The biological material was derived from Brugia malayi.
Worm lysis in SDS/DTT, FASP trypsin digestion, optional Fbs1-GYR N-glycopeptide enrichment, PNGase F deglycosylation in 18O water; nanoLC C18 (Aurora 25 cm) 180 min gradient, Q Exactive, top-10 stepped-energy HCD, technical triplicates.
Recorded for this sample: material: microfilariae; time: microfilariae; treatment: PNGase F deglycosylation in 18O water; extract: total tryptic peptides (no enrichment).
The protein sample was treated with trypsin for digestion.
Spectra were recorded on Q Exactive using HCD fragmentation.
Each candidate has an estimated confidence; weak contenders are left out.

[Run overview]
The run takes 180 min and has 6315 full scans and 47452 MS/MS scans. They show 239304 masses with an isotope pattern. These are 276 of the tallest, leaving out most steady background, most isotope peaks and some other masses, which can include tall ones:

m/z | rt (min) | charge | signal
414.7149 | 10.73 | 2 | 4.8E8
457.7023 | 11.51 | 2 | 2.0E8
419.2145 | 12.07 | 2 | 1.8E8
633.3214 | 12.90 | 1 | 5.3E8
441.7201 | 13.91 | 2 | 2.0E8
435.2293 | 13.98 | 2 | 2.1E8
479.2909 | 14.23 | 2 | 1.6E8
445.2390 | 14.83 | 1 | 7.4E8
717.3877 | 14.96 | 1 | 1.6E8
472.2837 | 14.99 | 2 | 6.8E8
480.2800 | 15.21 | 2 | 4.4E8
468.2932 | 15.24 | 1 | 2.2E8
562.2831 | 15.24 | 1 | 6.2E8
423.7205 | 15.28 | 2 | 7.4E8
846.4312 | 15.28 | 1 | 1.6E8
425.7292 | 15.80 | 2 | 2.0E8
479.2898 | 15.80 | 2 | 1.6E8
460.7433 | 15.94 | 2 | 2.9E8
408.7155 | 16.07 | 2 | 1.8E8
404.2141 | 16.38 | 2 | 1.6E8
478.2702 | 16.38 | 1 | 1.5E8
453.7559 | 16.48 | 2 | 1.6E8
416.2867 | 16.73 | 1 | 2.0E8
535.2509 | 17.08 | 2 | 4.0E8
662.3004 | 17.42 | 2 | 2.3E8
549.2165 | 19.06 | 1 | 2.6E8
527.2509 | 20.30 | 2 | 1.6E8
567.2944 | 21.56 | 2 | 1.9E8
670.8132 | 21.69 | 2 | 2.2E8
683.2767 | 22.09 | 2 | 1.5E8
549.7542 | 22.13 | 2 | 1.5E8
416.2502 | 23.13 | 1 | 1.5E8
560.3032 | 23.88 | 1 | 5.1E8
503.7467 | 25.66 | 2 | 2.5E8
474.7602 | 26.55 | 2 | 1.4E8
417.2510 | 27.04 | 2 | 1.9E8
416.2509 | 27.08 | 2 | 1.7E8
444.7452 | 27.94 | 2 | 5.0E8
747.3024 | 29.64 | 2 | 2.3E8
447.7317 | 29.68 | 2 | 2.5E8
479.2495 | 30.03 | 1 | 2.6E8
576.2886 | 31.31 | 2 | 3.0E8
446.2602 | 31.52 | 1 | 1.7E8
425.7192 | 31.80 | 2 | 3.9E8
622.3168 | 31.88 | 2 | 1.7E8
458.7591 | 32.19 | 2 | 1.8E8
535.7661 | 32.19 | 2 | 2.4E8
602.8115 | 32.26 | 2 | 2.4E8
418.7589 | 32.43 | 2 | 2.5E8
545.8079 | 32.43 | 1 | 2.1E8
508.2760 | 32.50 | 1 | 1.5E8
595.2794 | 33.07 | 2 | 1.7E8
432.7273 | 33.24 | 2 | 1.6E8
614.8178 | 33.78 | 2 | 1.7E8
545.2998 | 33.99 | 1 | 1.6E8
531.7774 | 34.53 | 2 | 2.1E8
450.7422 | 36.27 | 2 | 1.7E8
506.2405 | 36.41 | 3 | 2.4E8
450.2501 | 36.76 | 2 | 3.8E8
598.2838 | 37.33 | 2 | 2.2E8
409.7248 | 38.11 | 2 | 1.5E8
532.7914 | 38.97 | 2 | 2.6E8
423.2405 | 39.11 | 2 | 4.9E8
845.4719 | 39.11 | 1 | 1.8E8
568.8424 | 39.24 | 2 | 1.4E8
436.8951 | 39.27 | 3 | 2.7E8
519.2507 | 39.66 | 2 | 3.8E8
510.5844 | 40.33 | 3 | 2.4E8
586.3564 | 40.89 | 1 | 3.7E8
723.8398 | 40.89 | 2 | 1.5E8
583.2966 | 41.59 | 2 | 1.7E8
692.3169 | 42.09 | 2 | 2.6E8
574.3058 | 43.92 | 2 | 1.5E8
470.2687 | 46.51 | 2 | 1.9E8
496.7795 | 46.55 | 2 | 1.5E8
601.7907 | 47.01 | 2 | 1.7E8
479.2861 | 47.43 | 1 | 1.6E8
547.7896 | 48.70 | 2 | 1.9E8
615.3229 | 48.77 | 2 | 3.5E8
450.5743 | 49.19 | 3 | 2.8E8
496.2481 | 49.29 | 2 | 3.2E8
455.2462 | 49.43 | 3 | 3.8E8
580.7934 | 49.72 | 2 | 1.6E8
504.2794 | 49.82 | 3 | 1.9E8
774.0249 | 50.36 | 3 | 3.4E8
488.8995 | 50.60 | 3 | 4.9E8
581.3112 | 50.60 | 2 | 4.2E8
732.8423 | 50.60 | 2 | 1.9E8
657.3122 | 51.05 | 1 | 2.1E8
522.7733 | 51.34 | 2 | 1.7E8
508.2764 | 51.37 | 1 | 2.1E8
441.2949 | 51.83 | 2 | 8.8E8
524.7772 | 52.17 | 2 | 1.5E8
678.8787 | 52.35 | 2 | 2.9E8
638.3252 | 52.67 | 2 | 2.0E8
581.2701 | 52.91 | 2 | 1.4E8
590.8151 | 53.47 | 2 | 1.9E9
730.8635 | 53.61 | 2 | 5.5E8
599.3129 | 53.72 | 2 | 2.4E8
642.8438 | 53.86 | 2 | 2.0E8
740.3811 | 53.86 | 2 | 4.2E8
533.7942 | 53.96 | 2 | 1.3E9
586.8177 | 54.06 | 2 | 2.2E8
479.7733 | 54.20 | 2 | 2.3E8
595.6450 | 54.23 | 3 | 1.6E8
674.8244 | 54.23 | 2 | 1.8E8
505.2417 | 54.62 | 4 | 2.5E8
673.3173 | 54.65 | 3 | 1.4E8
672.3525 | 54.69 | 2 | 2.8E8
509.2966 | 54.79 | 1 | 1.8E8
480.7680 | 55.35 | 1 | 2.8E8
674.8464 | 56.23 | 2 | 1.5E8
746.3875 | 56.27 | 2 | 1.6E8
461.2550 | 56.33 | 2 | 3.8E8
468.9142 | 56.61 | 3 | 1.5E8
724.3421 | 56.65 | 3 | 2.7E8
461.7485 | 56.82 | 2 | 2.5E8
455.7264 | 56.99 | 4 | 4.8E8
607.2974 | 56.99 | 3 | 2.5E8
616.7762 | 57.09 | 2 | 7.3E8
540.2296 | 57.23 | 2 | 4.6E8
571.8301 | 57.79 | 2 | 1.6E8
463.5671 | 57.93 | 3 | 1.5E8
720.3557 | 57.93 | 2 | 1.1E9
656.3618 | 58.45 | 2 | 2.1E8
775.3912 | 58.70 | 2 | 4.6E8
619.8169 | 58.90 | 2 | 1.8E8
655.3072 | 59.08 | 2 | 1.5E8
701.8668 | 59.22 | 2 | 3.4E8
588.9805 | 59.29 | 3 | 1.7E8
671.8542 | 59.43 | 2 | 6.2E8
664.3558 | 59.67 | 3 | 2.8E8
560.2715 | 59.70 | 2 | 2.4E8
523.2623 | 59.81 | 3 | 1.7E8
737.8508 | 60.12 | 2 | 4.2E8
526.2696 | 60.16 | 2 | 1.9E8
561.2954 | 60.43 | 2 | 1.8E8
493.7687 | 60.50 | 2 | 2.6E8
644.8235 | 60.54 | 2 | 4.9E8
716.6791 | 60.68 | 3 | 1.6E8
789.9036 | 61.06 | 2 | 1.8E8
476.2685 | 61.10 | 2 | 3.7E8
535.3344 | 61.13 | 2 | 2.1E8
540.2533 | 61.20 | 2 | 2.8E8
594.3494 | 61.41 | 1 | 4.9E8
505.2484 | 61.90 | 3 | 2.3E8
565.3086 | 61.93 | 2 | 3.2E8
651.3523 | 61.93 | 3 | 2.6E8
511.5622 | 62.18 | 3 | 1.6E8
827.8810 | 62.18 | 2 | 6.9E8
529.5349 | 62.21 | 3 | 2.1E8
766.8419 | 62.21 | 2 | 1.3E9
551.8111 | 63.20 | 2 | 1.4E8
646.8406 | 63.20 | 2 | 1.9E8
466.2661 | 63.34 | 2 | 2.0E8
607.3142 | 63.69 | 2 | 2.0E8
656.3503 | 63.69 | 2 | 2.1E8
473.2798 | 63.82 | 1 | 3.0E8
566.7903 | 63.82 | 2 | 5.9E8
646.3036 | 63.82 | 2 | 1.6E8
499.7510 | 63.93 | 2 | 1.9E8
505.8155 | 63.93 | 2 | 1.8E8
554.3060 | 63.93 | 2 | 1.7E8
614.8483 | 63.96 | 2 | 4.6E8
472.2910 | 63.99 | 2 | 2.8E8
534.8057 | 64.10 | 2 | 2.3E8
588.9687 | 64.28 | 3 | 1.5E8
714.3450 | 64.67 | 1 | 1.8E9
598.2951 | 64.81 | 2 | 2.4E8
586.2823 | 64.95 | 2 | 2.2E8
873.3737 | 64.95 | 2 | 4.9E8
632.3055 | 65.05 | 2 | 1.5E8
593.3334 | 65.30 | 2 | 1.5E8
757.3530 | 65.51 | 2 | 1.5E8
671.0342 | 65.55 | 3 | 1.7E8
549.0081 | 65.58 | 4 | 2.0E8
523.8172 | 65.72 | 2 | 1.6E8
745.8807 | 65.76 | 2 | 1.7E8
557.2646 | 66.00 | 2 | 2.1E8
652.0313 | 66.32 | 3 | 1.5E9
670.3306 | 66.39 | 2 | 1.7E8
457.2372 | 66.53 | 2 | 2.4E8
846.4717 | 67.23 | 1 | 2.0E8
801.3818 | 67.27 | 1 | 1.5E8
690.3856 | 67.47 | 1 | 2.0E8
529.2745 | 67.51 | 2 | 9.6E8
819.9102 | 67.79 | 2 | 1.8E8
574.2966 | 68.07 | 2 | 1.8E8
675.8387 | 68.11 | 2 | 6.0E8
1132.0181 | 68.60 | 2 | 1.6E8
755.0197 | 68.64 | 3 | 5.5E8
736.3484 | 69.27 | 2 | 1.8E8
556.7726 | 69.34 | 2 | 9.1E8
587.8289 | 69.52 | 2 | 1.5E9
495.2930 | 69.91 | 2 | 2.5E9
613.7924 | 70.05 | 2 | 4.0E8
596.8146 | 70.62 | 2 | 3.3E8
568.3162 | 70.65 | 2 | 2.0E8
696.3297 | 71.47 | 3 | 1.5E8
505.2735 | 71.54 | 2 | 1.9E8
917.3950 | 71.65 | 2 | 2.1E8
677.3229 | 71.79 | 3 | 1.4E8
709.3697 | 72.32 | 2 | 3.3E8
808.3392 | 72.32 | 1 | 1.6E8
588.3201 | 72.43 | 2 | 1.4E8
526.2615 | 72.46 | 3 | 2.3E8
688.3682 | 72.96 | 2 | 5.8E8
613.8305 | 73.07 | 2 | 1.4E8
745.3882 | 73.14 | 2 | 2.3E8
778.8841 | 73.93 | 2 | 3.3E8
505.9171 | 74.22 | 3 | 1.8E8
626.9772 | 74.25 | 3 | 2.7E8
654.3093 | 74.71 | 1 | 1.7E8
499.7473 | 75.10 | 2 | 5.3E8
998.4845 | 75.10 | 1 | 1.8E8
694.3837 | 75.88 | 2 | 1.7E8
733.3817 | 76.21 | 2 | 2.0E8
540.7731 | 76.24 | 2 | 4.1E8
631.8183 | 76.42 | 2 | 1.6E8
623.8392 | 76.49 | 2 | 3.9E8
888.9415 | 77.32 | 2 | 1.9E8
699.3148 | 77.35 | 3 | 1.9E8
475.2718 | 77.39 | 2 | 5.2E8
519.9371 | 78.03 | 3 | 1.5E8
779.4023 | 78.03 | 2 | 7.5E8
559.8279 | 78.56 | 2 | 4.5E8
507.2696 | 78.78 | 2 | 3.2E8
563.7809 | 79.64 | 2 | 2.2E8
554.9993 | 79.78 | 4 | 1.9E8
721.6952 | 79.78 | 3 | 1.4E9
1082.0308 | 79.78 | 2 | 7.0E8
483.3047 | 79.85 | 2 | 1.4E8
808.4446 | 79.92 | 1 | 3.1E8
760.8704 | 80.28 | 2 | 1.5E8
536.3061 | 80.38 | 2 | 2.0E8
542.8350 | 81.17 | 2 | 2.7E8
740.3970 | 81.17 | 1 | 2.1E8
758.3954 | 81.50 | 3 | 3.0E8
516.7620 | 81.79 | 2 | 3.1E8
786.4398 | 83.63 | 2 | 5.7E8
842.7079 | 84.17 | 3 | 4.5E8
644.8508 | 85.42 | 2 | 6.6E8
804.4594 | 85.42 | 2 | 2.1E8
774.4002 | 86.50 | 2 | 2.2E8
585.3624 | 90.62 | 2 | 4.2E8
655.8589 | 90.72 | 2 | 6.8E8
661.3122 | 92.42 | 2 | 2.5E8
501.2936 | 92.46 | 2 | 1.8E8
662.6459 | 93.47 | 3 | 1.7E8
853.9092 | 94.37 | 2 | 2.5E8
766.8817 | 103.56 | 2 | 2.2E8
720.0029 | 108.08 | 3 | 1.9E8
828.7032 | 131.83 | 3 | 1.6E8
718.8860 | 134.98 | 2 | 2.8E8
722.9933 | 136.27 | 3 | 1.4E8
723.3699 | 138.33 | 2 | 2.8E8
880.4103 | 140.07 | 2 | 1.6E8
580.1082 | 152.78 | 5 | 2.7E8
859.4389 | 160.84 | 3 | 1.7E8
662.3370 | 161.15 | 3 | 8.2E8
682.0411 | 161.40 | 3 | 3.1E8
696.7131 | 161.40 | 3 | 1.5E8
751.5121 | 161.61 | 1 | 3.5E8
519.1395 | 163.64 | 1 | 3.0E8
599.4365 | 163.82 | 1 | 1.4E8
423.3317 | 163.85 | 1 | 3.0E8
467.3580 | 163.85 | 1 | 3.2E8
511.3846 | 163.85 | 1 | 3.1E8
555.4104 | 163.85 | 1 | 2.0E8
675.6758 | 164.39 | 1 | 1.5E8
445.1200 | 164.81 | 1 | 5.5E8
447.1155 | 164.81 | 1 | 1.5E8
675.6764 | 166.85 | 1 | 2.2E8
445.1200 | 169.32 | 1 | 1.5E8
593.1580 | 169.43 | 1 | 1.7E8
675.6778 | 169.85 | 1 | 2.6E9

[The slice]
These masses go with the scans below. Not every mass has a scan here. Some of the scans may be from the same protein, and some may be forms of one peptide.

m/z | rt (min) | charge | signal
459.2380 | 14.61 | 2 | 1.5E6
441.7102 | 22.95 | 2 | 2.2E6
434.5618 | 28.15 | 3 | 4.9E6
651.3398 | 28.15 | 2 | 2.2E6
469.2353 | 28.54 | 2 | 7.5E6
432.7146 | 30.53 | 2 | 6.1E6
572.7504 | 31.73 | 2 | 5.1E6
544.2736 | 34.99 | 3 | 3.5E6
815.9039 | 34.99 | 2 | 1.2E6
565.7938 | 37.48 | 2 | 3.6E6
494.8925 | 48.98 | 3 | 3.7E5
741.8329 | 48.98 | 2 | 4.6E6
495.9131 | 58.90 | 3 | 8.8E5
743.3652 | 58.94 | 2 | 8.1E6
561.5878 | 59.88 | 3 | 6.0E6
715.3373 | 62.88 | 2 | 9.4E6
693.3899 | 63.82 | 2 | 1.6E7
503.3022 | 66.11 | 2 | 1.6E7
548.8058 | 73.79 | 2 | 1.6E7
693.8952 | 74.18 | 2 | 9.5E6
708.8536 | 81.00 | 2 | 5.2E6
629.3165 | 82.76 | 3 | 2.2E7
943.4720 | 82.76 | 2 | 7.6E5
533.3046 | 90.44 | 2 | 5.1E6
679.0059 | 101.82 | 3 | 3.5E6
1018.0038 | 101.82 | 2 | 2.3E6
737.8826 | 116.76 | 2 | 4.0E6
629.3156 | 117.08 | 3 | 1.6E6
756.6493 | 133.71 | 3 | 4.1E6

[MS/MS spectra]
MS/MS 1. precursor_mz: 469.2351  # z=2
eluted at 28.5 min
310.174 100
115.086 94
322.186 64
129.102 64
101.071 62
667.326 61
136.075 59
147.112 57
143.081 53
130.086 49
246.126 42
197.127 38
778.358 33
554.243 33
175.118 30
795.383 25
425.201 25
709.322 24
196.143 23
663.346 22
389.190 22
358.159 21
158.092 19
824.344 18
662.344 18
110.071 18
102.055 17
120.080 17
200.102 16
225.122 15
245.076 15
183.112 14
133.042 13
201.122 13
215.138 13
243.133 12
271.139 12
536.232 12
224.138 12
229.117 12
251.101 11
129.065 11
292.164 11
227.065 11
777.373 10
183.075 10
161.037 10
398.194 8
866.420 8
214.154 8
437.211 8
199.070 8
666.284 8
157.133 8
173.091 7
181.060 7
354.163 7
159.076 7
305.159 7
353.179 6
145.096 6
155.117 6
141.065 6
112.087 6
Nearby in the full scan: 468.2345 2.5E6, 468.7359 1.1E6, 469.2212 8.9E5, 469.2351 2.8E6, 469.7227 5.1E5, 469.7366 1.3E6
Peptide matches:
  AAQLEDYK, probability 99%
Peak assignments: 101.071 = immonium Q | 102.055 = immonium E | 115.086 = a2 | 129.102 = y1-H2O | 130.086 = y1-NH3 | 136.075 = immonium Y | 143.081 = b2 | 147.112 = y1 | 200.102 = internal-AQ | 215.138 = internal-LE-CO | 225.122 = internal-LE-H2O | 227.065 = internal-ED-H2O | 243.133 = internal-LE | 245.076 = internal-ED | 271.139 = b3 | 292.164 = y2-H2O | 310.174 = y2 | 358.159 = internal-LED | 389.190 = y6-H2O^2+ | 398.194 = y6^2+ | 425.201 = y3 | 536.232 = y4-H2O | 554.243 = y4 | 667.326 = y5 | 777.373 = y6-H2O | 778.358 = y6-NH3 | 795.383 = y6 | 866.420 = y7

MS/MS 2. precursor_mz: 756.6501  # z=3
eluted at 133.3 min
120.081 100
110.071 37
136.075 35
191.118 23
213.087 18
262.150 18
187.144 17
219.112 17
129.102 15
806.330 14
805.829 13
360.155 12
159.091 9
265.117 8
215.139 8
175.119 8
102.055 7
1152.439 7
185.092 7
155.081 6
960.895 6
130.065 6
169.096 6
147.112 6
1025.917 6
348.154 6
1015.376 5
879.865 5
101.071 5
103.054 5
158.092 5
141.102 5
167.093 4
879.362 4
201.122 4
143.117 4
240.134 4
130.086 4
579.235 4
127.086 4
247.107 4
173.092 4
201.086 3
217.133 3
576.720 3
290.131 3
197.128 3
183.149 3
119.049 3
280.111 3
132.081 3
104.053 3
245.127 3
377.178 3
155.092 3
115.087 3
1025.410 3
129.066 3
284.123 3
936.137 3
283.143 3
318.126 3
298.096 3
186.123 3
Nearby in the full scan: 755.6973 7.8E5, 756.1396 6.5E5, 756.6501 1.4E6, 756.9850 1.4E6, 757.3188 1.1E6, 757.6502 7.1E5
Peptide matches:
  FAEYFPDFVHC[Carbamidomethyl]FESDDSR, probability 99%
Peak assignments: 102.055 = immonium E | 110.071 = immonium H | 120.081 = immonium F | 136.075 = immonium Y | 158.092 = y1-NH3 | 173.092 = internal-AE-CO | 175.119 = y1 | 185.092 = internal-PD-CO | 191.118 = a2 | 201.086 = internal-AE | 213.087 = internal-PD | 219.112 = b2 | 245.127 = y2-NH3 | 262.150 = y2 | 298.096 = internal-HC[Carbamidomethyl] | 348.154 = b3 | 360.155 = y3-NH3 | 377.178 = y3 | 576.720 = y9^2+ | 579.235 = y5 | 805.829 = y13^2+ | 806.330 = y13^2+ iso1 | 879.362 = y14^2+ | 879.865 = b14-H2O^2+ | 960.895 = y15^2+ | 1015.376 = y8 | 1025.410 = y16^2+ | 1025.917 = y16^2+ iso1 | 1152.439 = y9

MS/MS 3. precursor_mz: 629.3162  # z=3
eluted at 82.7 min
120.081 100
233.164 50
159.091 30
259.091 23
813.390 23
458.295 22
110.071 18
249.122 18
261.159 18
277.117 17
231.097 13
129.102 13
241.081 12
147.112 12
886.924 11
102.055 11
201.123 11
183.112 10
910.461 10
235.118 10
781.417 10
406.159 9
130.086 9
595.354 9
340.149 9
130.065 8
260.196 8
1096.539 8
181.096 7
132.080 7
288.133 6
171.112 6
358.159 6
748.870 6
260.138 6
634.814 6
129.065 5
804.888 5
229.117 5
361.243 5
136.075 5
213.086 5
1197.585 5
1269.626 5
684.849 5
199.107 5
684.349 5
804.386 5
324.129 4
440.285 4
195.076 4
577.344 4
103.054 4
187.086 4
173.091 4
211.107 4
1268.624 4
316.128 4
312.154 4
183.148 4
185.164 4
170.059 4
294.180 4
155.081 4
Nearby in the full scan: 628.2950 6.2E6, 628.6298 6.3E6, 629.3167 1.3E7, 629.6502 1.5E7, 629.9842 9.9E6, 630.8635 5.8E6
Peptide matches:
  IFEEVATWEADHPTLK, probability 99%
Peak assignments: 102.055 = immonium E | 110.071 = immonium H | 120.081 = immonium F | 129.102 = y1-H2O | 130.086 = y1-NH3 | 147.112 = y1 | 155.081 = internal-AT-H2O | 159.091 = immonium W | 171.112 = internal-VA | 173.091 = internal-AT | 181.096 = internal-PT-H2O | 199.107 = internal-PT | 201.123 = internal-EV-CO | 211.107 = internal-EV-H2O | 229.117 = internal-EV | 231.097 = internal-EE-CO | 233.164 = a2 | 235.118 = internal-HP | 241.081 = internal-EE-H2O | 249.122 = internal-FE-CO | 259.091 = internal-EE | 260.138 = internal-TW-CO | 260.196 = y2 | 261.159 = b2 | 277.117 = internal-FE | 288.133 = internal-TW | 316.128 = internal-WE | 324.129 = internal-ADH | 340.149 = internal-EEV-H2O | 358.159 = internal-EEV | 361.243 = y3 | 406.159 = internal-FEE | 440.285 = y4-H2O | 458.295 = y4 | 577.344 = y5-H2O | 595.354 = y5 | 634.814 = y11^2+ | 684.349 = y12^2+ | 684.849 = y12^2+ iso1 | 748.870 = y13^2+ | 781.417 = y7 | 804.386 = y14-H2O^2+ | 804.888 = y14-H2O^2+ iso1 | 813.390 = y14^2+ | 886.924 = y15^2+ | 910.461 = y8 | 1096.539 = y9 | 1197.585 = y10 | 1268.624 = y11 | 1269.626 = y11 iso1

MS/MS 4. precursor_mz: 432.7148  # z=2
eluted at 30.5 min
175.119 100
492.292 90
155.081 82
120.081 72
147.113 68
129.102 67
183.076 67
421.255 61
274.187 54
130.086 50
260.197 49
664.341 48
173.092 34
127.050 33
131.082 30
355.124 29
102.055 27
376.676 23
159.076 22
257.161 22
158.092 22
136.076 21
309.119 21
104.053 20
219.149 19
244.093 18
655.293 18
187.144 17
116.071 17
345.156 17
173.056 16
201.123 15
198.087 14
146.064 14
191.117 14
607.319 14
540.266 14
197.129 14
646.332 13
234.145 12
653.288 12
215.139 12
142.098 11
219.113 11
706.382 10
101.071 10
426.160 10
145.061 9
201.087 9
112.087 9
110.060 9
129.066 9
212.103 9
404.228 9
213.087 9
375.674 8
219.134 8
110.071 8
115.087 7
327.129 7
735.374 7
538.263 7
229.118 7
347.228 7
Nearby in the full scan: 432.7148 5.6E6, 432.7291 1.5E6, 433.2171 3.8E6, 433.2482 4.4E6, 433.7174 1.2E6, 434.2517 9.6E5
Peptide matches:
  EAGDAFVR, probability 99%
Peak assignments: 101.071 = internal-AG-CO | 102.055 = a1 | 112.087 = immonium R-NH3 | 120.081 = immonium F | 129.066 = internal-AG | 145.061 = internal-GD-CO | 158.092 = y1-NH3 | 173.056 = internal-GD | 173.092 = a2 | 175.119 = y1 | 183.076 = b2-H2O | 191.117 = internal-AF-CO | 201.087 = b2 | 219.113 = internal-AF | 244.093 = internal-AGD | 257.161 = y2-NH3 | 274.187 = y2 | 355.124 = b4-H2O | 404.228 = y3-NH3 | 421.255 = y3 | 426.160 = b5-H2O | 492.292 = y4 | 607.319 = y5 | 646.332 = y6-H2O | 664.341 = y6 | 735.374 = y7

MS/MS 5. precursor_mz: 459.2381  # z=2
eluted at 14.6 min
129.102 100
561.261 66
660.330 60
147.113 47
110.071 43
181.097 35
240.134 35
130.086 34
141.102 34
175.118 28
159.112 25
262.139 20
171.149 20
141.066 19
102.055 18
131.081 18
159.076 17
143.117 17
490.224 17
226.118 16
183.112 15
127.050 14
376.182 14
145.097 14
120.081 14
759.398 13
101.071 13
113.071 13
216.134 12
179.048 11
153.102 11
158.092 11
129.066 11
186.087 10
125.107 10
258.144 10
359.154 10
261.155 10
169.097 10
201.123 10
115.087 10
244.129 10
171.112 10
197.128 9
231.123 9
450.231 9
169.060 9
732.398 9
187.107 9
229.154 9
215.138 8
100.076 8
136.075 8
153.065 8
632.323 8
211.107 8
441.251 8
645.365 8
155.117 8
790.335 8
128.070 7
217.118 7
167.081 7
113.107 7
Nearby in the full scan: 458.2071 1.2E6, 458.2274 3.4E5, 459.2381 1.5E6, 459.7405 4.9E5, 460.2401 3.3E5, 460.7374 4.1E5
Peptide matches:
  ASVVANNDK, probability 99%
Peak assignments: 129.102 = y1-H2O | 130.086 = y1-NH3 | 131.081 = a2 | 141.066 = b2-H2O | 147.113 = y1 | 159.076 = b2 | 240.134 = b3-H2O | 244.129 = y2-H2O | 258.144 = b3 | 262.139 = y2 | 359.154 = y3-NH3 | 376.182 = y3 | 450.231 = precursor-H2O^2+ | 490.224 = y4 | 561.261 = y5 | 660.330 = y6 | 759.398 = y7

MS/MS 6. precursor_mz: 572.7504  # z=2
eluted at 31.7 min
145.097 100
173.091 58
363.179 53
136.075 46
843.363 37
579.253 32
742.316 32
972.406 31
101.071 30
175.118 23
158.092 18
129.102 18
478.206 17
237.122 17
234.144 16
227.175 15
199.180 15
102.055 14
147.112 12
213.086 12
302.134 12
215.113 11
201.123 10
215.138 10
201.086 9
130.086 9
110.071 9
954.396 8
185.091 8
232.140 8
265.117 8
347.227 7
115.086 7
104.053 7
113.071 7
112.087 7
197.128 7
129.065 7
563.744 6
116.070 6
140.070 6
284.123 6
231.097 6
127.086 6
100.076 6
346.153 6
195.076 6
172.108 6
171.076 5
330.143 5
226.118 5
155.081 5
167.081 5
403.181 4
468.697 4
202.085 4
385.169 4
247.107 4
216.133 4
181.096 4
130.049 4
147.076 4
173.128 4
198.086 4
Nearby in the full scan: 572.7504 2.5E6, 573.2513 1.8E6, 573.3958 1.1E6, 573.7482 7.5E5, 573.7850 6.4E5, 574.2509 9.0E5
Peptide matches:
  TAETYTDMGR, probability 99%
Peak assignments: 102.055 = immonium E | 104.053 = immonium M | 112.087 = immonium R-NH3 | 136.075 = immonium Y | 145.097 = a2 | 155.081 = b2-H2O | 158.092 = y1-NH3 | 173.091 = b2 | 175.118 = y1 | 201.086 = internal-AE | 213.086 = internal-ET-H2O | 215.113 = y2-NH3 | 231.097 = internal-ET | 232.140 = y2 | 237.122 = internal-TY-CO | 247.107 = internal-TY-H2O | 265.117 = internal-TY | 284.123 = b3-H2O | 302.134 = b3 | 346.153 = y3-NH3 | 363.179 = y3 | 385.169 = b4-H2O | 403.181 = b4 | 478.206 = y4 | 563.744 = precursor-H2O^2+ | 579.253 = y5 | 742.316 = y6 | 843.363 = y7 | 954.396 = y8-H2O | 972.406 = y8

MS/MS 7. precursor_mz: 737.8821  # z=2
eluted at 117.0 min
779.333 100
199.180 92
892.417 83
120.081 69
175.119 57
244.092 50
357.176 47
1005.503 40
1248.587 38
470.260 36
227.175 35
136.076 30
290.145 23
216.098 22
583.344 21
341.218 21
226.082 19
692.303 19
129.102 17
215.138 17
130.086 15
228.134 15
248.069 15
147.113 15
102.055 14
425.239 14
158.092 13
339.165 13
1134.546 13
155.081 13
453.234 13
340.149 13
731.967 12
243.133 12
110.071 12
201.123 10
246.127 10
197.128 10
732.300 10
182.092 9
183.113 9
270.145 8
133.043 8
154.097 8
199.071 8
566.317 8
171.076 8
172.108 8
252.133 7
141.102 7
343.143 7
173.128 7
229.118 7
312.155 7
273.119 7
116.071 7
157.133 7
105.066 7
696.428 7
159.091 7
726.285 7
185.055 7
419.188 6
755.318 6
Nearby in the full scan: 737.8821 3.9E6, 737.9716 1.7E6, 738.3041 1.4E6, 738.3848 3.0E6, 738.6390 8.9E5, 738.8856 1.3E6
Peptide matches:
  LINELISC[Carbamidomethyl]LEDR, probability 99%
Peak assignments: 102.055 = immonium E | 133.043 = immonium C(cam) | 158.092 = y1-NH3 | 173.128 = internal-IS-CO | 175.119 = y1 | 183.113 = internal-IS-H2O | 199.180 = a2 | 201.123 = internal-IS | 215.138 = internal-EL-CO | 216.098 = internal-NE-CO | 226.082 = internal-NE-H2O | 227.175 = b2 | 228.134 = internal-IN | 243.133 = internal-EL | 244.092 = internal-NE | 248.069 = internal-SC[Carbamidomethyl] | 273.119 = y2-NH3 | 290.145 = y2 | 339.165 = internal-INE-H2O | 341.218 = b3 | 357.176 = internal-INE | 419.188 = y3 | 453.234 = b4-NH3 | 470.260 = b4 | 566.317 = b5-NH3 | 583.344 = b5 | 692.303 = y5 | 696.428 = b6 | 779.333 = y6 | 892.417 = y7 | 1005.503 = y8 | 1134.546 = y9 | 1248.587 = y10

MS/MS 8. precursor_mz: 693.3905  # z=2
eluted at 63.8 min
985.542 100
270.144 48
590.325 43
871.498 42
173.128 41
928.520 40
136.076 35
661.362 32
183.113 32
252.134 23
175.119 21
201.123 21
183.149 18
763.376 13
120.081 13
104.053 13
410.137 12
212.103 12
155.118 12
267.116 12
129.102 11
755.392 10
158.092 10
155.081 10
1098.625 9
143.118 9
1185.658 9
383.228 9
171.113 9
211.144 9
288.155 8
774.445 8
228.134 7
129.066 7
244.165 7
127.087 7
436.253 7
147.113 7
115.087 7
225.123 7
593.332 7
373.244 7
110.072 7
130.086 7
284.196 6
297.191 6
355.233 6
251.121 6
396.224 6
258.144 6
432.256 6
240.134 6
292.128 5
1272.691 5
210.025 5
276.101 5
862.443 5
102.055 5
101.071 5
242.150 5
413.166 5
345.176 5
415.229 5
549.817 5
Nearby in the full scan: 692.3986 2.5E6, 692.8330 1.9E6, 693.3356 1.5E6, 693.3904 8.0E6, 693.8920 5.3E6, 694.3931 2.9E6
Peptide matches:
  ISSIGGPLAGTSGLR, probability 99%
Peak assignments: 101.071 = internal-AG-CO | 127.087 = internal-GP-CO | 129.066 = internal-AG | 143.118 = internal-IG-CO | 155.081 = internal-GP | 158.092 = y1-NH3 | 171.113 = internal-IG | 173.128 = a2 | 175.119 = y1 | 183.113 = b2-H2O | 183.149 = internal-PL-CO | 201.123 = b2 | 211.144 = internal-PL | 212.103 = internal-GGP | 228.134 = internal-IGG | 240.134 = internal-SIG-H2O | 242.150 = internal-LAG | 258.144 = internal-SIG | 270.144 = b3-H2O | 288.155 = b3 | 345.176 = internal-SSIG | 383.228 = b4-H2O | 415.229 = y4-NH3 | 432.256 = y4 | 436.253 = y9^2+ | 549.817 = y12^2+ | 590.325 = y6 | 593.332 = y13^2+ | 661.362 = y7 | 774.445 = y8 | 871.498 = y9 | 928.520 = y10 | 985.542 = y11 | 1098.625 = y12 | 1185.658 = y13 | 1272.691 = y14

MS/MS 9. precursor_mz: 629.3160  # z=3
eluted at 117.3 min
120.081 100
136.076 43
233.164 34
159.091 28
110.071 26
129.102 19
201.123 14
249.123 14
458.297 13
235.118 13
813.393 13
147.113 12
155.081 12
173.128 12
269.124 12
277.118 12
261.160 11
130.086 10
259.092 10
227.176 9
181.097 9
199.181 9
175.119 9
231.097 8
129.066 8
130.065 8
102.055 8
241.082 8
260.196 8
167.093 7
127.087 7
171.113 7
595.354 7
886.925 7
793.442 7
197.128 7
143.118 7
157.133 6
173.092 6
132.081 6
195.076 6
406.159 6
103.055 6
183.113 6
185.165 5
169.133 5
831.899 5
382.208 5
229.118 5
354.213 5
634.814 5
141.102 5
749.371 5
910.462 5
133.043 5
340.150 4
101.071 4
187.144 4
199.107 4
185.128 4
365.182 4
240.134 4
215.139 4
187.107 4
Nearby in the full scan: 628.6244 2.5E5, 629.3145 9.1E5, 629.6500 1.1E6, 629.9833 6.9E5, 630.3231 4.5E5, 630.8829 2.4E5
The same precursor as scan 3, but 35 min later. The peaks in common include that scan's y1, y2, y4, y5, y8, y11^2+, y14^2+ and y15^2+.
Peptide matches:
  IFEEVATWEADHPTLK, probability 99%
Peak assignments: 102.055 = immonium E | 110.071 = immonium H | 120.081 = immonium F | 129.102 = y1-H2O | 130.086 = y1-NH3 | 143.118 = internal-VA-CO | 147.113 = y1 | 155.081 = internal-AT-H2O | 159.091 = immonium W | 171.113 = internal-VA | 173.092 = internal-AT | 181.097 = internal-PT-H2O | 187.144 = internal-TL-CO | 197.128 = internal-TL-H2O | 199.107 = internal-PT | 201.123 = internal-EV-CO | 215.139 = internal-TL | 229.118 = internal-EV | 231.097 = internal-EE-CO | 233.164 = a2 | 235.118 = internal-HP | 241.082 = internal-EE-H2O | 249.123 = internal-FE-CO | 259.092 = internal-EE | 260.196 = y2 | 261.160 = b2 | 277.118 = internal-FE | 382.208 = y7-H2O^2+ | 406.159 = internal-FEE | 458.297 = y4 | 595.354 = y5 | 634.814 = y11^2+ | 813.393 = y14^2+ | 886.925 = y15^2+ | 910.462 = y8

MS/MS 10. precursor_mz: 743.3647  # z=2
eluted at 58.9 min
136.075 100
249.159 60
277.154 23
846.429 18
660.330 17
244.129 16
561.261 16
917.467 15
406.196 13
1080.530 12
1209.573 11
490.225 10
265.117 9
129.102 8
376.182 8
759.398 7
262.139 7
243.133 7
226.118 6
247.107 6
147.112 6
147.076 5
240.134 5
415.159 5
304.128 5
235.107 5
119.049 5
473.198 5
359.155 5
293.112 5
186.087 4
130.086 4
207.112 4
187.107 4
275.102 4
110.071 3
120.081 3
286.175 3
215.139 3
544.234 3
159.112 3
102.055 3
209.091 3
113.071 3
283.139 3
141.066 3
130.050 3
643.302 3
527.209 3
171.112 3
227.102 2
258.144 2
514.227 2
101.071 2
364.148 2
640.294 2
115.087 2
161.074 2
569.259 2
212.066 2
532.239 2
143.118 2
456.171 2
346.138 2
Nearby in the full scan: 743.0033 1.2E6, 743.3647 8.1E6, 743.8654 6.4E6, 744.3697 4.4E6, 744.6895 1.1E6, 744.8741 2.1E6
Compared with scan 5, the neutral mass is about 568.25 Da heavier. The peaks in common include scan 5's y1, y2, y3, y4, y5, y6 and y7.
Peptide matches:
  YLEYASVVANNDK, probability 99%
Peak assignments: 102.055 = immonium E | 129.102 = y1-H2O | 130.086 = y1-NH3 | 136.075 = immonium Y | 143.118 = internal-VA-CO | 147.112 = y1 | 159.112 = internal-SV-CO | 171.112 = internal-VA | 186.087 = internal-AN | 187.107 = internal-SV | 207.112 = internal-YA-CO | 215.139 = internal-LE-CO | 235.107 = internal-YA | 240.134 = internal-ASV-H2O | 243.133 = internal-LE | 244.129 = y2-H2O | 249.159 = a2 | 258.144 = internal-ASV | 262.139 = y2 | 265.117 = internal-EY-CO | 275.102 = internal-EY-H2O | 277.154 = b2 | 286.175 = internal-SVV | 293.112 = internal-EY | 346.138 = internal-EYA-H2O | 359.155 = y3-NH3 | 364.148 = internal-EYA | 376.182 = y3 | 406.196 = b3 | 415.159 = internal-ANND | 473.198 = y4-NH3 | 490.225 = y4 | 544.234 = y5-NH3 | 561.261 = y5 | 569.259 = b4 | 640.294 = b5 | 643.302 = y6-NH3 | 660.330 = y6 | 759.398 = y7 | 846.429 = y8 | 917.467 = y9 | 1080.530 = y10 | 1209.573 = y11

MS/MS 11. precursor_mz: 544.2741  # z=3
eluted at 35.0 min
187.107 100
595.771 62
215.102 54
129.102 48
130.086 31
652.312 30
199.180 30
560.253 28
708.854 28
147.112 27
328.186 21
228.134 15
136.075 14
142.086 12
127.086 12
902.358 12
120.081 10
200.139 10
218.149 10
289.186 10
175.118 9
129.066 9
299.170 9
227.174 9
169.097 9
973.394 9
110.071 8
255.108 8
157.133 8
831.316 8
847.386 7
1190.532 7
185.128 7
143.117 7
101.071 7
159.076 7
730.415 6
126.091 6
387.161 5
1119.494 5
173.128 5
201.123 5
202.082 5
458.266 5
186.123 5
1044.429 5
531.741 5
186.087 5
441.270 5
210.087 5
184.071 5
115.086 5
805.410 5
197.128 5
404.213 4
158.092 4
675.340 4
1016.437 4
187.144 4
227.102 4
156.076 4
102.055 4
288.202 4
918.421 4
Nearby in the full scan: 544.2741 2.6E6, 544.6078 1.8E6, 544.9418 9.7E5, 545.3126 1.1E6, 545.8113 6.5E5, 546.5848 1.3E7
Peptide matches:
  DVIIAGGSAGDRDDAAK, probability 99%
Peak assignments: 101.071 = internal-AG-CO | 129.066 = internal-AG | 129.102 = y1-H2O | 130.086 = y1-NH3 | 147.112 = y1 | 157.133 = internal-IA-CO | 159.076 = internal-SA | 184.071 = internal-GGS-H2O | 185.128 = internal-IA | 186.087 = internal-AGG | 187.107 = a2 | 199.180 = internal-II-CO | 200.139 = y2-H2O | 201.123 = y2-NH3 | 202.082 = internal-GGS | 215.102 = b2 | 218.149 = y2 | 227.174 = internal-II | 289.186 = y3 | 299.170 = internal-IAGG | 328.186 = b3 | 387.161 = internal-DRD | 404.213 = y4 | 441.270 = b4 | 531.741 = y11^2+ | 560.253 = y12^2+ | 595.771 = y13^2+ | 652.312 = y14^2+ | 675.340 = y6 | 708.854 = y15^2+ | 847.386 = y8 | 918.421 = y9 | 1119.494 = y12 | 1190.532 = y13

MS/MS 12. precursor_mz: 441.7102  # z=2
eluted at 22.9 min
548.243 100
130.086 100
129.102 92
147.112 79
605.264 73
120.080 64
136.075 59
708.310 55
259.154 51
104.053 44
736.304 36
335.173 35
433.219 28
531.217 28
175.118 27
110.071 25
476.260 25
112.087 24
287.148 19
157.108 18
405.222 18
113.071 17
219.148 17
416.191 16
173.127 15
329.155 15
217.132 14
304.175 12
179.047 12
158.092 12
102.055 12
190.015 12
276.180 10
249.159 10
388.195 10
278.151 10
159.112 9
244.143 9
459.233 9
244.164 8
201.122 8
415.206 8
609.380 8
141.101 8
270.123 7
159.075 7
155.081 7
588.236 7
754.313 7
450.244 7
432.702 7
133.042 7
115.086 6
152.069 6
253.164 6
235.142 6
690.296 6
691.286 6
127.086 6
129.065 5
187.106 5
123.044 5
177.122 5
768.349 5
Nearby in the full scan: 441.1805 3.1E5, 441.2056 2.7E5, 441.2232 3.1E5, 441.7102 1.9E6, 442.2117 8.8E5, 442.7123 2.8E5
Peptide matches:
  RFEDGMK, probability 99%
Peak assignments: 102.055 = immonium E | 104.053 = immonium M | 112.087 = immonium R-NH3 | 120.080 = immonium F | 129.102 = y1-H2O | 130.086 = y1-NH3 | 147.112 = y1 | 276.180 = a2 | 278.151 = y2 | 287.148 = b2-NH3 | 304.175 = b2 | 335.173 = y3 | 405.222 = a3 | 415.206 = b3-H2O | 416.191 = b3-NH3 | 432.702 = precursor-H2O^2+ | 433.219 = b3 | 531.217 = b4-NH3 | 548.243 = b4 | 588.236 = b5-NH3 | 605.264 = b5 | 708.310 = a6 | 736.304 = b6

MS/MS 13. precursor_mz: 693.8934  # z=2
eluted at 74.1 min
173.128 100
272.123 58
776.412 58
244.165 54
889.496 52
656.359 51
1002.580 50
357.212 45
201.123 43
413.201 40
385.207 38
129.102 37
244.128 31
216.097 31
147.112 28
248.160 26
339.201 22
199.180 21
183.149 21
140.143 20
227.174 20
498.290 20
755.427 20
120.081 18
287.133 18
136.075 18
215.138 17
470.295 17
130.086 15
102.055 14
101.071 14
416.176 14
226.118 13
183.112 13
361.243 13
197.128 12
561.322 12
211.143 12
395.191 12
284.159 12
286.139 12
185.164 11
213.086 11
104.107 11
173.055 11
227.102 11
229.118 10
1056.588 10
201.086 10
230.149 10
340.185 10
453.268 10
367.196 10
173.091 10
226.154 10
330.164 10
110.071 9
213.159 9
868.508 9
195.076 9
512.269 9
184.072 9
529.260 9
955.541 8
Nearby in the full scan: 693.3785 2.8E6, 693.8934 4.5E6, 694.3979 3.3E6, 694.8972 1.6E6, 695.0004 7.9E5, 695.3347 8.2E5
Peptide matches:
  LN[Deamidated]GVLLSQAEITK, probability 99%
Peak assignments: 101.071 = immonium Q | 102.055 = immonium E | 129.102 = y1-H2O | 130.086 = y1-NH3 | 147.112 = y1 | 201.123 = a2 | 229.118 = b2 | 230.149 = y2-H2O | 248.160 = y2 | 272.123 = internal-N[Deamidated]GV | 286.139 = b3 | 287.133 = internal-SQA | 357.212 = a4 | 361.243 = y3 | 367.196 = b4-H2O | 385.207 = b4 | 416.176 = internal-SQAE | 470.295 = a5 | 498.290 = b5 | 561.322 = y5 | 776.412 = y7 | 889.496 = y8 | 1002.580 = y9

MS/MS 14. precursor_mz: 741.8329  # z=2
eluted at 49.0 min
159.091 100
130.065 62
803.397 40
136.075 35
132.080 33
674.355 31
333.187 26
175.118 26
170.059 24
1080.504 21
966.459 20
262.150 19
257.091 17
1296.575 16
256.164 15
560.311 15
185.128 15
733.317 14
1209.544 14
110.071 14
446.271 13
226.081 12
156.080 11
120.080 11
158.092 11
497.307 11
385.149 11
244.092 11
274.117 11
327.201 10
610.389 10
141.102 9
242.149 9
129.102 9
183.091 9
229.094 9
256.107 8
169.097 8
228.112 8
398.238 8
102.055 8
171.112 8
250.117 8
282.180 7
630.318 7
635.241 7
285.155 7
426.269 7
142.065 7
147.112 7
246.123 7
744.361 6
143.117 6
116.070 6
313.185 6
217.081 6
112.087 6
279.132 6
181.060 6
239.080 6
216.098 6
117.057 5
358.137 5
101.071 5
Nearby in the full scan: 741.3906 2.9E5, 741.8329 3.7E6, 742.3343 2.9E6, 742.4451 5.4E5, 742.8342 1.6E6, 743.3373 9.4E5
Peptide matches:
  WSENYENNLASR, probability 99%
Peak assignments: 102.055 = immonium E | 112.087 = immonium R-NH3 | 136.075 = immonium Y | 158.092 = y1-NH3 | 159.091 = immonium W | 175.118 = y1 | 185.128 = internal-LA | 216.098 = internal-EN-CO | 217.081 = internal-SE | 226.081 = internal-EN-H2O | 229.094 = internal-NN | 244.092 = internal-EN | 246.123 = a2 | 256.107 = b2-H2O | 262.150 = y2 | 274.117 = b2 | 333.187 = y3 | 358.137 = internal-ENN | 385.149 = b3-H2O | 446.271 = y4 | 560.311 = y5 | 674.355 = y6 | 733.317 = precursor-NH3^2+ | 803.397 = y7 | 966.459 = y8 | 1080.504 = y9 | 1209.544 = y10 | 1296.575 = y11

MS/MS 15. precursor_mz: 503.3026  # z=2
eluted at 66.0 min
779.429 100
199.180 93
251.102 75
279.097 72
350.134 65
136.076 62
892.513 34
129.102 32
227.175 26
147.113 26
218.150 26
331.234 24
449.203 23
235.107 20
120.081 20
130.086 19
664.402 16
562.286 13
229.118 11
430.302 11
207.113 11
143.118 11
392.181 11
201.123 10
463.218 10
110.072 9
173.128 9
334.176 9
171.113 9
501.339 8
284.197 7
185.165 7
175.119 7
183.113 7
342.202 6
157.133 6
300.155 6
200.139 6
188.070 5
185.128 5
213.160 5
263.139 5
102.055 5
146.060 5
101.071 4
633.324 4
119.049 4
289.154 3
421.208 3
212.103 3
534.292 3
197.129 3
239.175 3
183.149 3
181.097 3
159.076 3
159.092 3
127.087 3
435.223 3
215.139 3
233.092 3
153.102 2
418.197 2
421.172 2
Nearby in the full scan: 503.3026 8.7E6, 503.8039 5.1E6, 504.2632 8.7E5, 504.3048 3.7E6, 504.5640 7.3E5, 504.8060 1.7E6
Peptide matches:
  ILDYAVLAK, probability 99%
Peak assignments: 129.102 = y1-H2O | 130.086 = y1-NH3 | 136.076 = immonium Y | 143.118 = internal-AV-CO | 147.113 = y1 | 157.133 = internal-LA-CO | 171.113 = internal-AV | 185.128 = internal-LA | 185.165 = internal-VL-CO | 199.180 = a2 | 200.139 = y2-H2O | 201.123 = y2-NH3 | 207.113 = internal-YA-CO | 213.160 = internal-VL | 218.150 = y2 | 227.175 = b2 | 229.118 = internal-LD | 235.107 = internal-YA | 251.102 = internal-DY-CO | 279.097 = internal-DY | 284.197 = internal-AVL | 331.234 = y3 | 334.176 = internal-YAV | 342.202 = b3 | 350.134 = internal-DYA | 392.181 = internal-LDY | 430.302 = y4 | 449.203 = internal-DYAV | 463.218 = internal-LDYA | 501.339 = y5 | 664.402 = y6 | 779.429 = y7 | 892.513 = y8

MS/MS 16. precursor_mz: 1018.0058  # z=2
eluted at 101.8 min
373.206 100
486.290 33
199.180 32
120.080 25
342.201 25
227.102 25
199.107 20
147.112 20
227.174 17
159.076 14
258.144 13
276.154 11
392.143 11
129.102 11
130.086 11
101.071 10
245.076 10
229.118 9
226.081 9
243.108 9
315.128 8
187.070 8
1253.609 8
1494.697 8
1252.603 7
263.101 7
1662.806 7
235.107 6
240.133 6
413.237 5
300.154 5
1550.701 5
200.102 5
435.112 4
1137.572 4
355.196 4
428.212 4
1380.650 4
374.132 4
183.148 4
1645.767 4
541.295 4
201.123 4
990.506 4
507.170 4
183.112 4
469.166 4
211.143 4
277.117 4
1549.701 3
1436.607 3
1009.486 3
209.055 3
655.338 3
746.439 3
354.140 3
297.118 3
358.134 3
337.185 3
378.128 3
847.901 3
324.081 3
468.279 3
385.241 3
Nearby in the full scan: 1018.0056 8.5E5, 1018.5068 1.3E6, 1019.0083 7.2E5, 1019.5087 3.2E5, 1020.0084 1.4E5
Peptide matches:
  LLDAQNQDFDEFILPEK, probability 99%
Peak assignments: 101.071 = immonium Q | 120.080 = immonium F | 129.102 = y1-H2O | 130.086 = y1-NH3 | 147.112 = y1 | 159.076 = internal-DA-CO | 183.148 = internal-LP-CO | 187.070 = internal-DA | 199.107 = internal-PE-CO | 199.180 = a2 | 200.102 = internal-AQ | 201.123 = internal-LD-CO | 211.143 = internal-LP | 227.102 = internal-PE | 227.174 = b2 | 229.118 = internal-LD | 235.107 = internal-DF-CO | 243.108 = internal-QN | 245.076 = internal-DE | 258.144 = y2-H2O | 263.101 = internal-DF | 276.154 = y2 | 277.117 = internal-EF | 300.154 = internal-LDA | 315.128 = internal-DAQ | 342.201 = b3 | 355.196 = y3-H2O | 358.134 = internal-NQD | 373.206 = y3 | 374.132 = internal-FDE-H2O | 378.128 = internal-DFD | 385.241 = a4 | 392.143 = internal-FDE | 413.237 = b4 | 428.212 = internal-LDAQ | 468.279 = y4-H2O | 486.290 = y4 | 507.170 = internal-DFDE | 541.295 = b5 | 655.338 = b6 | 746.439 = y6 | 990.506 = y8 | 1009.486 = precursor-NH3^2+ | 1137.572 = y9 | 1252.603 = y10 | 1253.609 = y10 iso1 | 1380.650 = y11 | 1494.697 = y12 | 1549.701 = b13 | 1550.701 = b13 iso1 | 1645.767 = b14-NH3 | 1662.806 = b14

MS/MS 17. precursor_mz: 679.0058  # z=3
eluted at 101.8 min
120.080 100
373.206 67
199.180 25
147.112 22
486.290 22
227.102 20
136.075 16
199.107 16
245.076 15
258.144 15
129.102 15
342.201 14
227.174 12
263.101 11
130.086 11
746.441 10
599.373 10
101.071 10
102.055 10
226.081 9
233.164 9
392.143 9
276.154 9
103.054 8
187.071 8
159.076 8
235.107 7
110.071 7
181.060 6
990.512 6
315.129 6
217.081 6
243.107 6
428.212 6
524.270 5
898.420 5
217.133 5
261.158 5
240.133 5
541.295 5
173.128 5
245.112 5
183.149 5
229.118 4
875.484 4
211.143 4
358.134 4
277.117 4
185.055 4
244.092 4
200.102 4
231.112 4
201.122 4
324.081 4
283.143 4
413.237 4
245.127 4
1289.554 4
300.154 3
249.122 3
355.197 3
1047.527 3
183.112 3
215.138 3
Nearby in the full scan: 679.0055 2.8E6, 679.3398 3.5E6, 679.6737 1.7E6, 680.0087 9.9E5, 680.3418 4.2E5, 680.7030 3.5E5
The same neutral mass as scan 16, in a different charge state and at about the same time. The peaks in common include that scan's b4, b5, y1, y2, y3, y4, y6 and y8.
Peptide matches:
  LLDAQNQDFDEFILPEK, probability 99%
Peak assignments: 101.071 = immonium Q | 102.055 = immonium E | 120.080 = immonium F | 129.102 = y1-H2O | 130.086 = y1-NH3 | 147.112 = y1 | 159.076 = internal-DA-CO | 183.149 = internal-LP-CO | 187.071 = internal-DA | 199.107 = internal-PE-CO | 199.180 = a2 | 200.102 = internal-AQ | 201.122 = internal-LD-CO | 211.143 = internal-LP | 217.081 = internal-DE-CO | 227.102 = internal-PE | 227.174 = b2 | 229.118 = internal-LD | 233.164 = internal-FI-CO | 235.107 = internal-DF-CO | 243.107 = internal-QN | 244.092 = internal-QD | 245.076 = internal-DE | 249.122 = internal-EF-CO | 258.144 = y2-H2O | 261.158 = internal-FI | 263.101 = internal-DF | 276.154 = y2 | 277.117 = internal-EF | 300.154 = internal-LDA | 315.129 = internal-DAQ | 342.201 = b3 | 355.197 = y3-H2O | 358.134 = internal-NQD | 373.206 = y3 | 392.143 = internal-FDE | 413.237 = b4 | 428.212 = internal-LDAQ | 486.290 = y4 | 524.270 = b5-NH3 | 541.295 = b5 | 599.373 = y5 | 746.441 = y6 | 875.484 = y7 | 898.420 = b8 | 990.512 = y8 | 1289.554 = b11

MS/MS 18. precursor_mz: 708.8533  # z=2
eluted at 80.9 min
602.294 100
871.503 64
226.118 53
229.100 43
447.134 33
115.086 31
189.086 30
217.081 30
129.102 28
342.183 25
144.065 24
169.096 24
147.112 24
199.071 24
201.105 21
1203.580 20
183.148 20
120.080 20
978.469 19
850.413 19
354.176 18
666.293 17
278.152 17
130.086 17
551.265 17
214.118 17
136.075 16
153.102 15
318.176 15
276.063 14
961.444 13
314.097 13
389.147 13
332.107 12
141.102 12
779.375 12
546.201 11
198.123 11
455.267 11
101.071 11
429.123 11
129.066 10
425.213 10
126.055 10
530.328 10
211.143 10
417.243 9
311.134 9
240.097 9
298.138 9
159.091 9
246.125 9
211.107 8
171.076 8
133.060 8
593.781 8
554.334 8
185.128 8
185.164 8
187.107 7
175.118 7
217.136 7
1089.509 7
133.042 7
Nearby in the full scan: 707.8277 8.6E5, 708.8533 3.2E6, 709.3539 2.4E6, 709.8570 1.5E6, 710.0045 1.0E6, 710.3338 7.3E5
Peptide matches:
  VNPQQAIDC[Carbamidomethyl]LMK, probability 99%
Peak assignments: 101.071 = immonium Q | 129.102 = y1-H2O | 130.086 = y1-NH3 | 133.042 = immonium C(cam) | 147.112 = y1 | 214.118 = b2 | 278.152 = y2 | 354.176 = internal-PQQ | 389.147 = internal-IDC[Carbamidomethyl] | 425.213 = internal-PQQA | 551.265 = y4 | 593.781 = y10-NH3^2+ | 602.294 = y10^2+ | 666.293 = y5 | 779.375 = y6 | 850.413 = y7 | 961.444 = y8-NH3 | 978.469 = y8 | 1089.509 = y9-NH3 | 1203.580 = y10

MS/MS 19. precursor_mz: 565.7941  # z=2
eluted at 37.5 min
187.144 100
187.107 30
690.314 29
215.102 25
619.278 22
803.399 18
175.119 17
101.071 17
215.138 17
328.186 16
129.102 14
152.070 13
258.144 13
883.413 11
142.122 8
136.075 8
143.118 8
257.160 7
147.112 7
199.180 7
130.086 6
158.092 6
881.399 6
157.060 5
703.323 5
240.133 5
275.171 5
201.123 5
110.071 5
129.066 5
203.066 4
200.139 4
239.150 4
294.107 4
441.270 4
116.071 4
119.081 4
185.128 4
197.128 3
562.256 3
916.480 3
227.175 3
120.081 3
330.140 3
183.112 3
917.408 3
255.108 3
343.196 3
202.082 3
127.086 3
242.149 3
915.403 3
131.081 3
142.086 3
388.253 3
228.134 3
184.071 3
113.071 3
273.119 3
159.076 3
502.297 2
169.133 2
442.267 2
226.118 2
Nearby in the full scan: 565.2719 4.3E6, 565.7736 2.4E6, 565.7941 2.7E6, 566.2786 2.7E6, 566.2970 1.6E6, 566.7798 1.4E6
Compared with scan 11, the neutral mass is about 500.23 Da lighter. Recurring here: that scan's b2, b3 and b4. Shifted by that mass: that scan's y6 to 175.119 (y1 here), y12 to 619.278 (y7 here), y13 to 690.314 (y8 here).
Peptide matches:
  DVIIAGGSAGDR, probability 99%
Peak assignments: 158.092 = y1-NH3 | 175.119 = y1 | 184.071 = internal-GGS-H2O | 187.107 = a2 | 202.082 = internal-GGS | 215.102 = b2 | 242.149 = internal-IAG | 273.119 = y2-NH3 | 328.186 = b3 | 330.140 = y3-NH3 | 441.270 = b4 | 562.256 = y6 | 619.278 = y7 | 690.314 = y8 | 803.399 = y9 | 916.480 = y10

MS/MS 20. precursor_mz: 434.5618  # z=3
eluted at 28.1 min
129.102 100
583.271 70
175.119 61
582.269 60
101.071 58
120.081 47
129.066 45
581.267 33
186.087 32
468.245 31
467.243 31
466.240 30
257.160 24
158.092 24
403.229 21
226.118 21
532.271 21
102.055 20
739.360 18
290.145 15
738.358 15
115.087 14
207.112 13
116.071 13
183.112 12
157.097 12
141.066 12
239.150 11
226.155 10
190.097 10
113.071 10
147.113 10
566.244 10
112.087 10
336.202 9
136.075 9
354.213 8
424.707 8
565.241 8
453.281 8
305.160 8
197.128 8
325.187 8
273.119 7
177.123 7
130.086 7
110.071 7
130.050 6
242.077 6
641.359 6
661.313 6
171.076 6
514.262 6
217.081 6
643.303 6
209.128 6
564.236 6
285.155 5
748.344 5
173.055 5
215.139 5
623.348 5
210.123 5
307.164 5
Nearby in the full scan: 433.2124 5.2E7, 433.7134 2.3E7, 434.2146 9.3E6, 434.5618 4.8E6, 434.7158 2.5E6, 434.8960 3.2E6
Peptide matches:
  KPQVTSEELDR, probability 99%
Peak assignments: 101.071 = immonium Q | 102.055 = immonium E | 112.087 = immonium R-NH3 | 158.092 = y1-NH3 | 175.119 = y1 | 209.128 = b2-NH3 | 226.155 = b2 | 273.119 = y2-NH3 | 290.145 = y2 | 325.187 = internal-PQV | 336.202 = b3-H2O | 354.213 = b3 | 403.229 = y3 | 453.281 = b4 | 514.262 = y4-H2O | 532.271 = y4 | 623.348 = b6-H2O | 641.359 = b6 | 643.303 = y5-H2O | 661.313 = y5 | 748.344 = y6

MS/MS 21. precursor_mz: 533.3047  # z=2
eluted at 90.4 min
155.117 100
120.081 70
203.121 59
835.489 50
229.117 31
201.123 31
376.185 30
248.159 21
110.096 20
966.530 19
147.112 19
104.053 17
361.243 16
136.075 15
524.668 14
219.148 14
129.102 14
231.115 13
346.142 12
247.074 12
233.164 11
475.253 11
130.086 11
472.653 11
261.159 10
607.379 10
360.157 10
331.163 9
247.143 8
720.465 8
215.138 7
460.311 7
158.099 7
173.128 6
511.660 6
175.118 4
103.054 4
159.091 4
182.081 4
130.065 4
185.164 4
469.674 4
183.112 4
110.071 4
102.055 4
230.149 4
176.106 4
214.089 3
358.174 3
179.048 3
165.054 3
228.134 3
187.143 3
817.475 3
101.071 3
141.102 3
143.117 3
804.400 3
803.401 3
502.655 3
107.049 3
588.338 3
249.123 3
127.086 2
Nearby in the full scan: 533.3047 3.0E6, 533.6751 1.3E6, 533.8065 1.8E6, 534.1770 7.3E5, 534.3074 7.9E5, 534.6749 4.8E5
Peptide matches:
  VMDLFVLTK, probability 99%
Peak assignments: 104.053 = immonium M | 120.081 = immonium F | 129.102 = y1-H2O | 130.086 = y1-NH3 | 147.112 = y1 | 187.143 = internal-LT-CO | 201.123 = internal-DL-CO | 203.121 = a2 | 215.138 = internal-LT | 219.148 = internal-FV-CO | 229.117 = internal-DL | 230.149 = y2-H2O | 231.115 = b2 | 233.164 = internal-LF-CO | 247.074 = internal-MD | 247.143 = internal-FV | 248.159 = y2 | 261.159 = internal-LF | 346.142 = b3 | 360.157 = internal-MDL | 361.243 = y3 | 376.185 = internal-DLF | 460.311 = y4 | 475.253 = y8-NH3^2+ | 607.379 = y5 | 720.465 = y6 | 817.475 = y7-H2O | 835.489 = y7 | 966.530 = y8

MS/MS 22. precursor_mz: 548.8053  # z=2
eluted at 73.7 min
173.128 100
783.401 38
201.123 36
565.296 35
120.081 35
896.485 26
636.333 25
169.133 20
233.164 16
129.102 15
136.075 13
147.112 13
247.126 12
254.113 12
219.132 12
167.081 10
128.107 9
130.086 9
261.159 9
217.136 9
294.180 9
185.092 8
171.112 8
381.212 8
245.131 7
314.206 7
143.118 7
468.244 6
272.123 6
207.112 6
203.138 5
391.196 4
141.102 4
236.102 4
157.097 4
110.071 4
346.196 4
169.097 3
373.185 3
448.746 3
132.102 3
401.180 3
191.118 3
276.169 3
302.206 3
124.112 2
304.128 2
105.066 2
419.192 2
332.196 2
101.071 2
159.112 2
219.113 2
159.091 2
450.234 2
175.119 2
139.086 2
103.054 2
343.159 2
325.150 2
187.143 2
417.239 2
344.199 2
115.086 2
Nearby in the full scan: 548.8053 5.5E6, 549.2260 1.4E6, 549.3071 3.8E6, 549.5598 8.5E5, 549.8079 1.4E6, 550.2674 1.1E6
Peptide matches:
  SIIFAPSSFK, probability 99%
Peak assignments: 120.081 = immonium F | 129.102 = y1-H2O | 130.086 = y1-NH3 | 141.102 = internal-AP-CO | 147.112 = y1 | 157.097 = internal-PS-CO | 167.081 = internal-PS-H2O | 169.097 = internal-AP | 173.128 = a2 | 185.092 = internal-PS | 191.118 = internal-FA-CO | 201.123 = b2 | 219.113 = internal-FA | 233.164 = internal-IF-CO | 254.113 = internal-PSS-H2O | 261.159 = internal-IF | 272.123 = internal-PSS | 276.169 = y2-H2O | 294.180 = y2 | 314.206 = b3 | 332.196 = internal-IFA | 343.159 = internal-APSS | 381.212 = y3 | 419.192 = internal-PSSF | 448.746 = y8^2+ | 450.234 = y4-H2O | 468.244 = y4 | 565.296 = y5 | 636.333 = y6 | 783.401 = y7 | 896.485 = y8

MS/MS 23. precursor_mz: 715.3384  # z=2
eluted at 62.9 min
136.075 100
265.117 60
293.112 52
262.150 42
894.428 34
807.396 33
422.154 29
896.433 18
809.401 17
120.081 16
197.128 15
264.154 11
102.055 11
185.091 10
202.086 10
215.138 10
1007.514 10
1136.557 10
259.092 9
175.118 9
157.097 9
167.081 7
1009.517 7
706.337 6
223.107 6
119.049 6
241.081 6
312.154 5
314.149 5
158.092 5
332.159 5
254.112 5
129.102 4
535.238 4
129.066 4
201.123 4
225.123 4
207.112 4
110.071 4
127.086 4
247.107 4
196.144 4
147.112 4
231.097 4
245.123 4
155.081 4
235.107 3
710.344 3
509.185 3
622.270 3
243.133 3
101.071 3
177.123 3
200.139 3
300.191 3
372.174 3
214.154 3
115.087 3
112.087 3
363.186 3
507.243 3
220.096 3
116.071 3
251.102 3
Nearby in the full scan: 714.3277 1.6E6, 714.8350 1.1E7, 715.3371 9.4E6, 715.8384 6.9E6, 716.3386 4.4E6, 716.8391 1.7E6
Peptide matches:
  YEEISPSFVDSR selected as M+1, probability 99%
Peak assignments: 102.055 = immonium E | 112.087 = immonium R-NH3 | 120.081 = immonium F | 136.075 = immonium Y | 157.097 = internal-SP-CO | 158.092 = y1-NH3 | 167.081 = internal-SP-H2O | 175.118 = y1 | 185.091 = internal-SP | 201.123 = internal-IS | 207.112 = internal-SF-CO | 215.138 = internal-EI-CO | 225.123 = internal-EI-H2O | 231.097 = internal-EE-CO | 235.107 = internal-SF | 241.081 = internal-EE-H2O | 243.133 = internal-EI | 245.123 = y2-NH3 | 259.092 = internal-EE | 262.150 = y2 | 265.117 = a2 | 293.112 = b2 | 314.149 = internal-PSF-H2O | 332.159 = internal-PSF | 372.174 = internal-EEI | 422.154 = b3 | 507.243 = a4 | 535.238 = b4 | 622.270 = b5 | 710.344 = y6 | 807.396 = y7 | 894.428 = y8 | 1007.514 = y9 | 1136.557 = y10

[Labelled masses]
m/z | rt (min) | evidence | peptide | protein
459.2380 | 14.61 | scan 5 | ASVVANNDK | bma-cha-1
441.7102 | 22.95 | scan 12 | RFEDGMK | Bm10327 (A0A0K0IMV8)
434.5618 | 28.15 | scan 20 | KPQVTSEELDR | Bm10327 (A0A0K0IMV8)
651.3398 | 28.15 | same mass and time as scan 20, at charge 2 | KPQVTSEELDR | Bm10327 (A0A0K0IMV8)
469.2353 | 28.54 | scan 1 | AAQLEDYK | Bma-snap-1
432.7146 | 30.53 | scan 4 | EAGDAFVR | Bma-snap-1
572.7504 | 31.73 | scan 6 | TAETYTDMGR | Bma-snap-1
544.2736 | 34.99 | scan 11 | DVIIAGGSAGDRDDAAK | bma-cha-1
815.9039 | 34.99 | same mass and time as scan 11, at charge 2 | DVIIAGGSAGDRDDAAK | bma-cha-1
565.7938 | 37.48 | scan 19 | DVIIAGGSAGDR | bma-cha-1
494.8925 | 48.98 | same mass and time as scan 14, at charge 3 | WSENYENNLASR | bma-cha-1
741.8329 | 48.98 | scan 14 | WSENYENNLASR | bma-cha-1
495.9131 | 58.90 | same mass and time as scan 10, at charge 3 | YLEYASVVANNDK | bma-cha-1
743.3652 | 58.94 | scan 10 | YLEYASVVANNDK | bma-cha-1
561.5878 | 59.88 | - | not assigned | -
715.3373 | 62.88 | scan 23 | YEEISPSFVDSR selected as M+1 | Bma-snap-1
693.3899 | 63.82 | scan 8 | ISSIGGPLAGTSGLR | Bm9752 (A0A0H5SJW8)
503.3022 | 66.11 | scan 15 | ILDYAVLAK | Bm9752 (A0A0H5SJW8)
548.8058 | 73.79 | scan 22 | SIIFAPSSFK | bma-cha-1
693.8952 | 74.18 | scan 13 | LN[Deamidated]GVLLSQAEITK | bma-cha-1
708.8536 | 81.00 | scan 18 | VNPQQAIDC[Carbamidomethyl]LMK | Bma-snap-1
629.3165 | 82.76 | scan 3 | IFEEVATWEADHPTLK | Bma-snap-1
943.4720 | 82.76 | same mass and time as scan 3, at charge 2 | IFEEVATWEADHPTLK | Bma-snap-1
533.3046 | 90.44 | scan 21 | VMDLFVLTK | Bm10327 (A0A0K0IMV8)
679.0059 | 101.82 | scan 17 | LLDAQNQDFDEFILPEK | Bm9752 (A0A0H5SJW8)
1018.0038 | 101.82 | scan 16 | LLDAQNQDFDEFILPEK | Bm9752 (A0A0H5SJW8)
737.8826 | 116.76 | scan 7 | LINELISC[Carbamidomethyl]LEDR | Bma-snap-1
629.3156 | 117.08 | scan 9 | IFEEVATWEADHPTLK | Bma-snap-1
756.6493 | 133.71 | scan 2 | FAEYFPDFVHC[Carbamidomethyl]FESDDSR | Bm9752 (A0A0H5SJW8)

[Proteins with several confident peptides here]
- Scans 1, 3, 4, 6, 7, 9, 18 and 23: 7 peptides of BMA-SNAP-1, isoform f (Bma-snap-1, A0A1P6BWA9). These scans cover residues 57-64, 93-114, 170-177, 182-197, 226-237 and 241-252 of its 294 residues.
- Scans 2, 8, 15, 16 and 17: 4 peptides of Bm9752 (Bm9752, A0A0H5SJW8). These scans cover residues 74-82, 201-217, 267-284 and 358-372 of its 483 residues.
- Scans 5, 10, 11, 13, 14, 19 and 22: 7 peptides of Choline O-acetyltransferase (bma-cha-1, A0A0H5SEW5). These scans cover residues 62-74, 234-246, 263-279, 314-325 and 614-623 of its 650 residues.
- Scans 12, 20 and 21: 3 peptides of Bm10327 (Bm10327, A0A0K0IMV8). These scans cover residues 118-124, 138-146 and 192-202 of its 219 residues.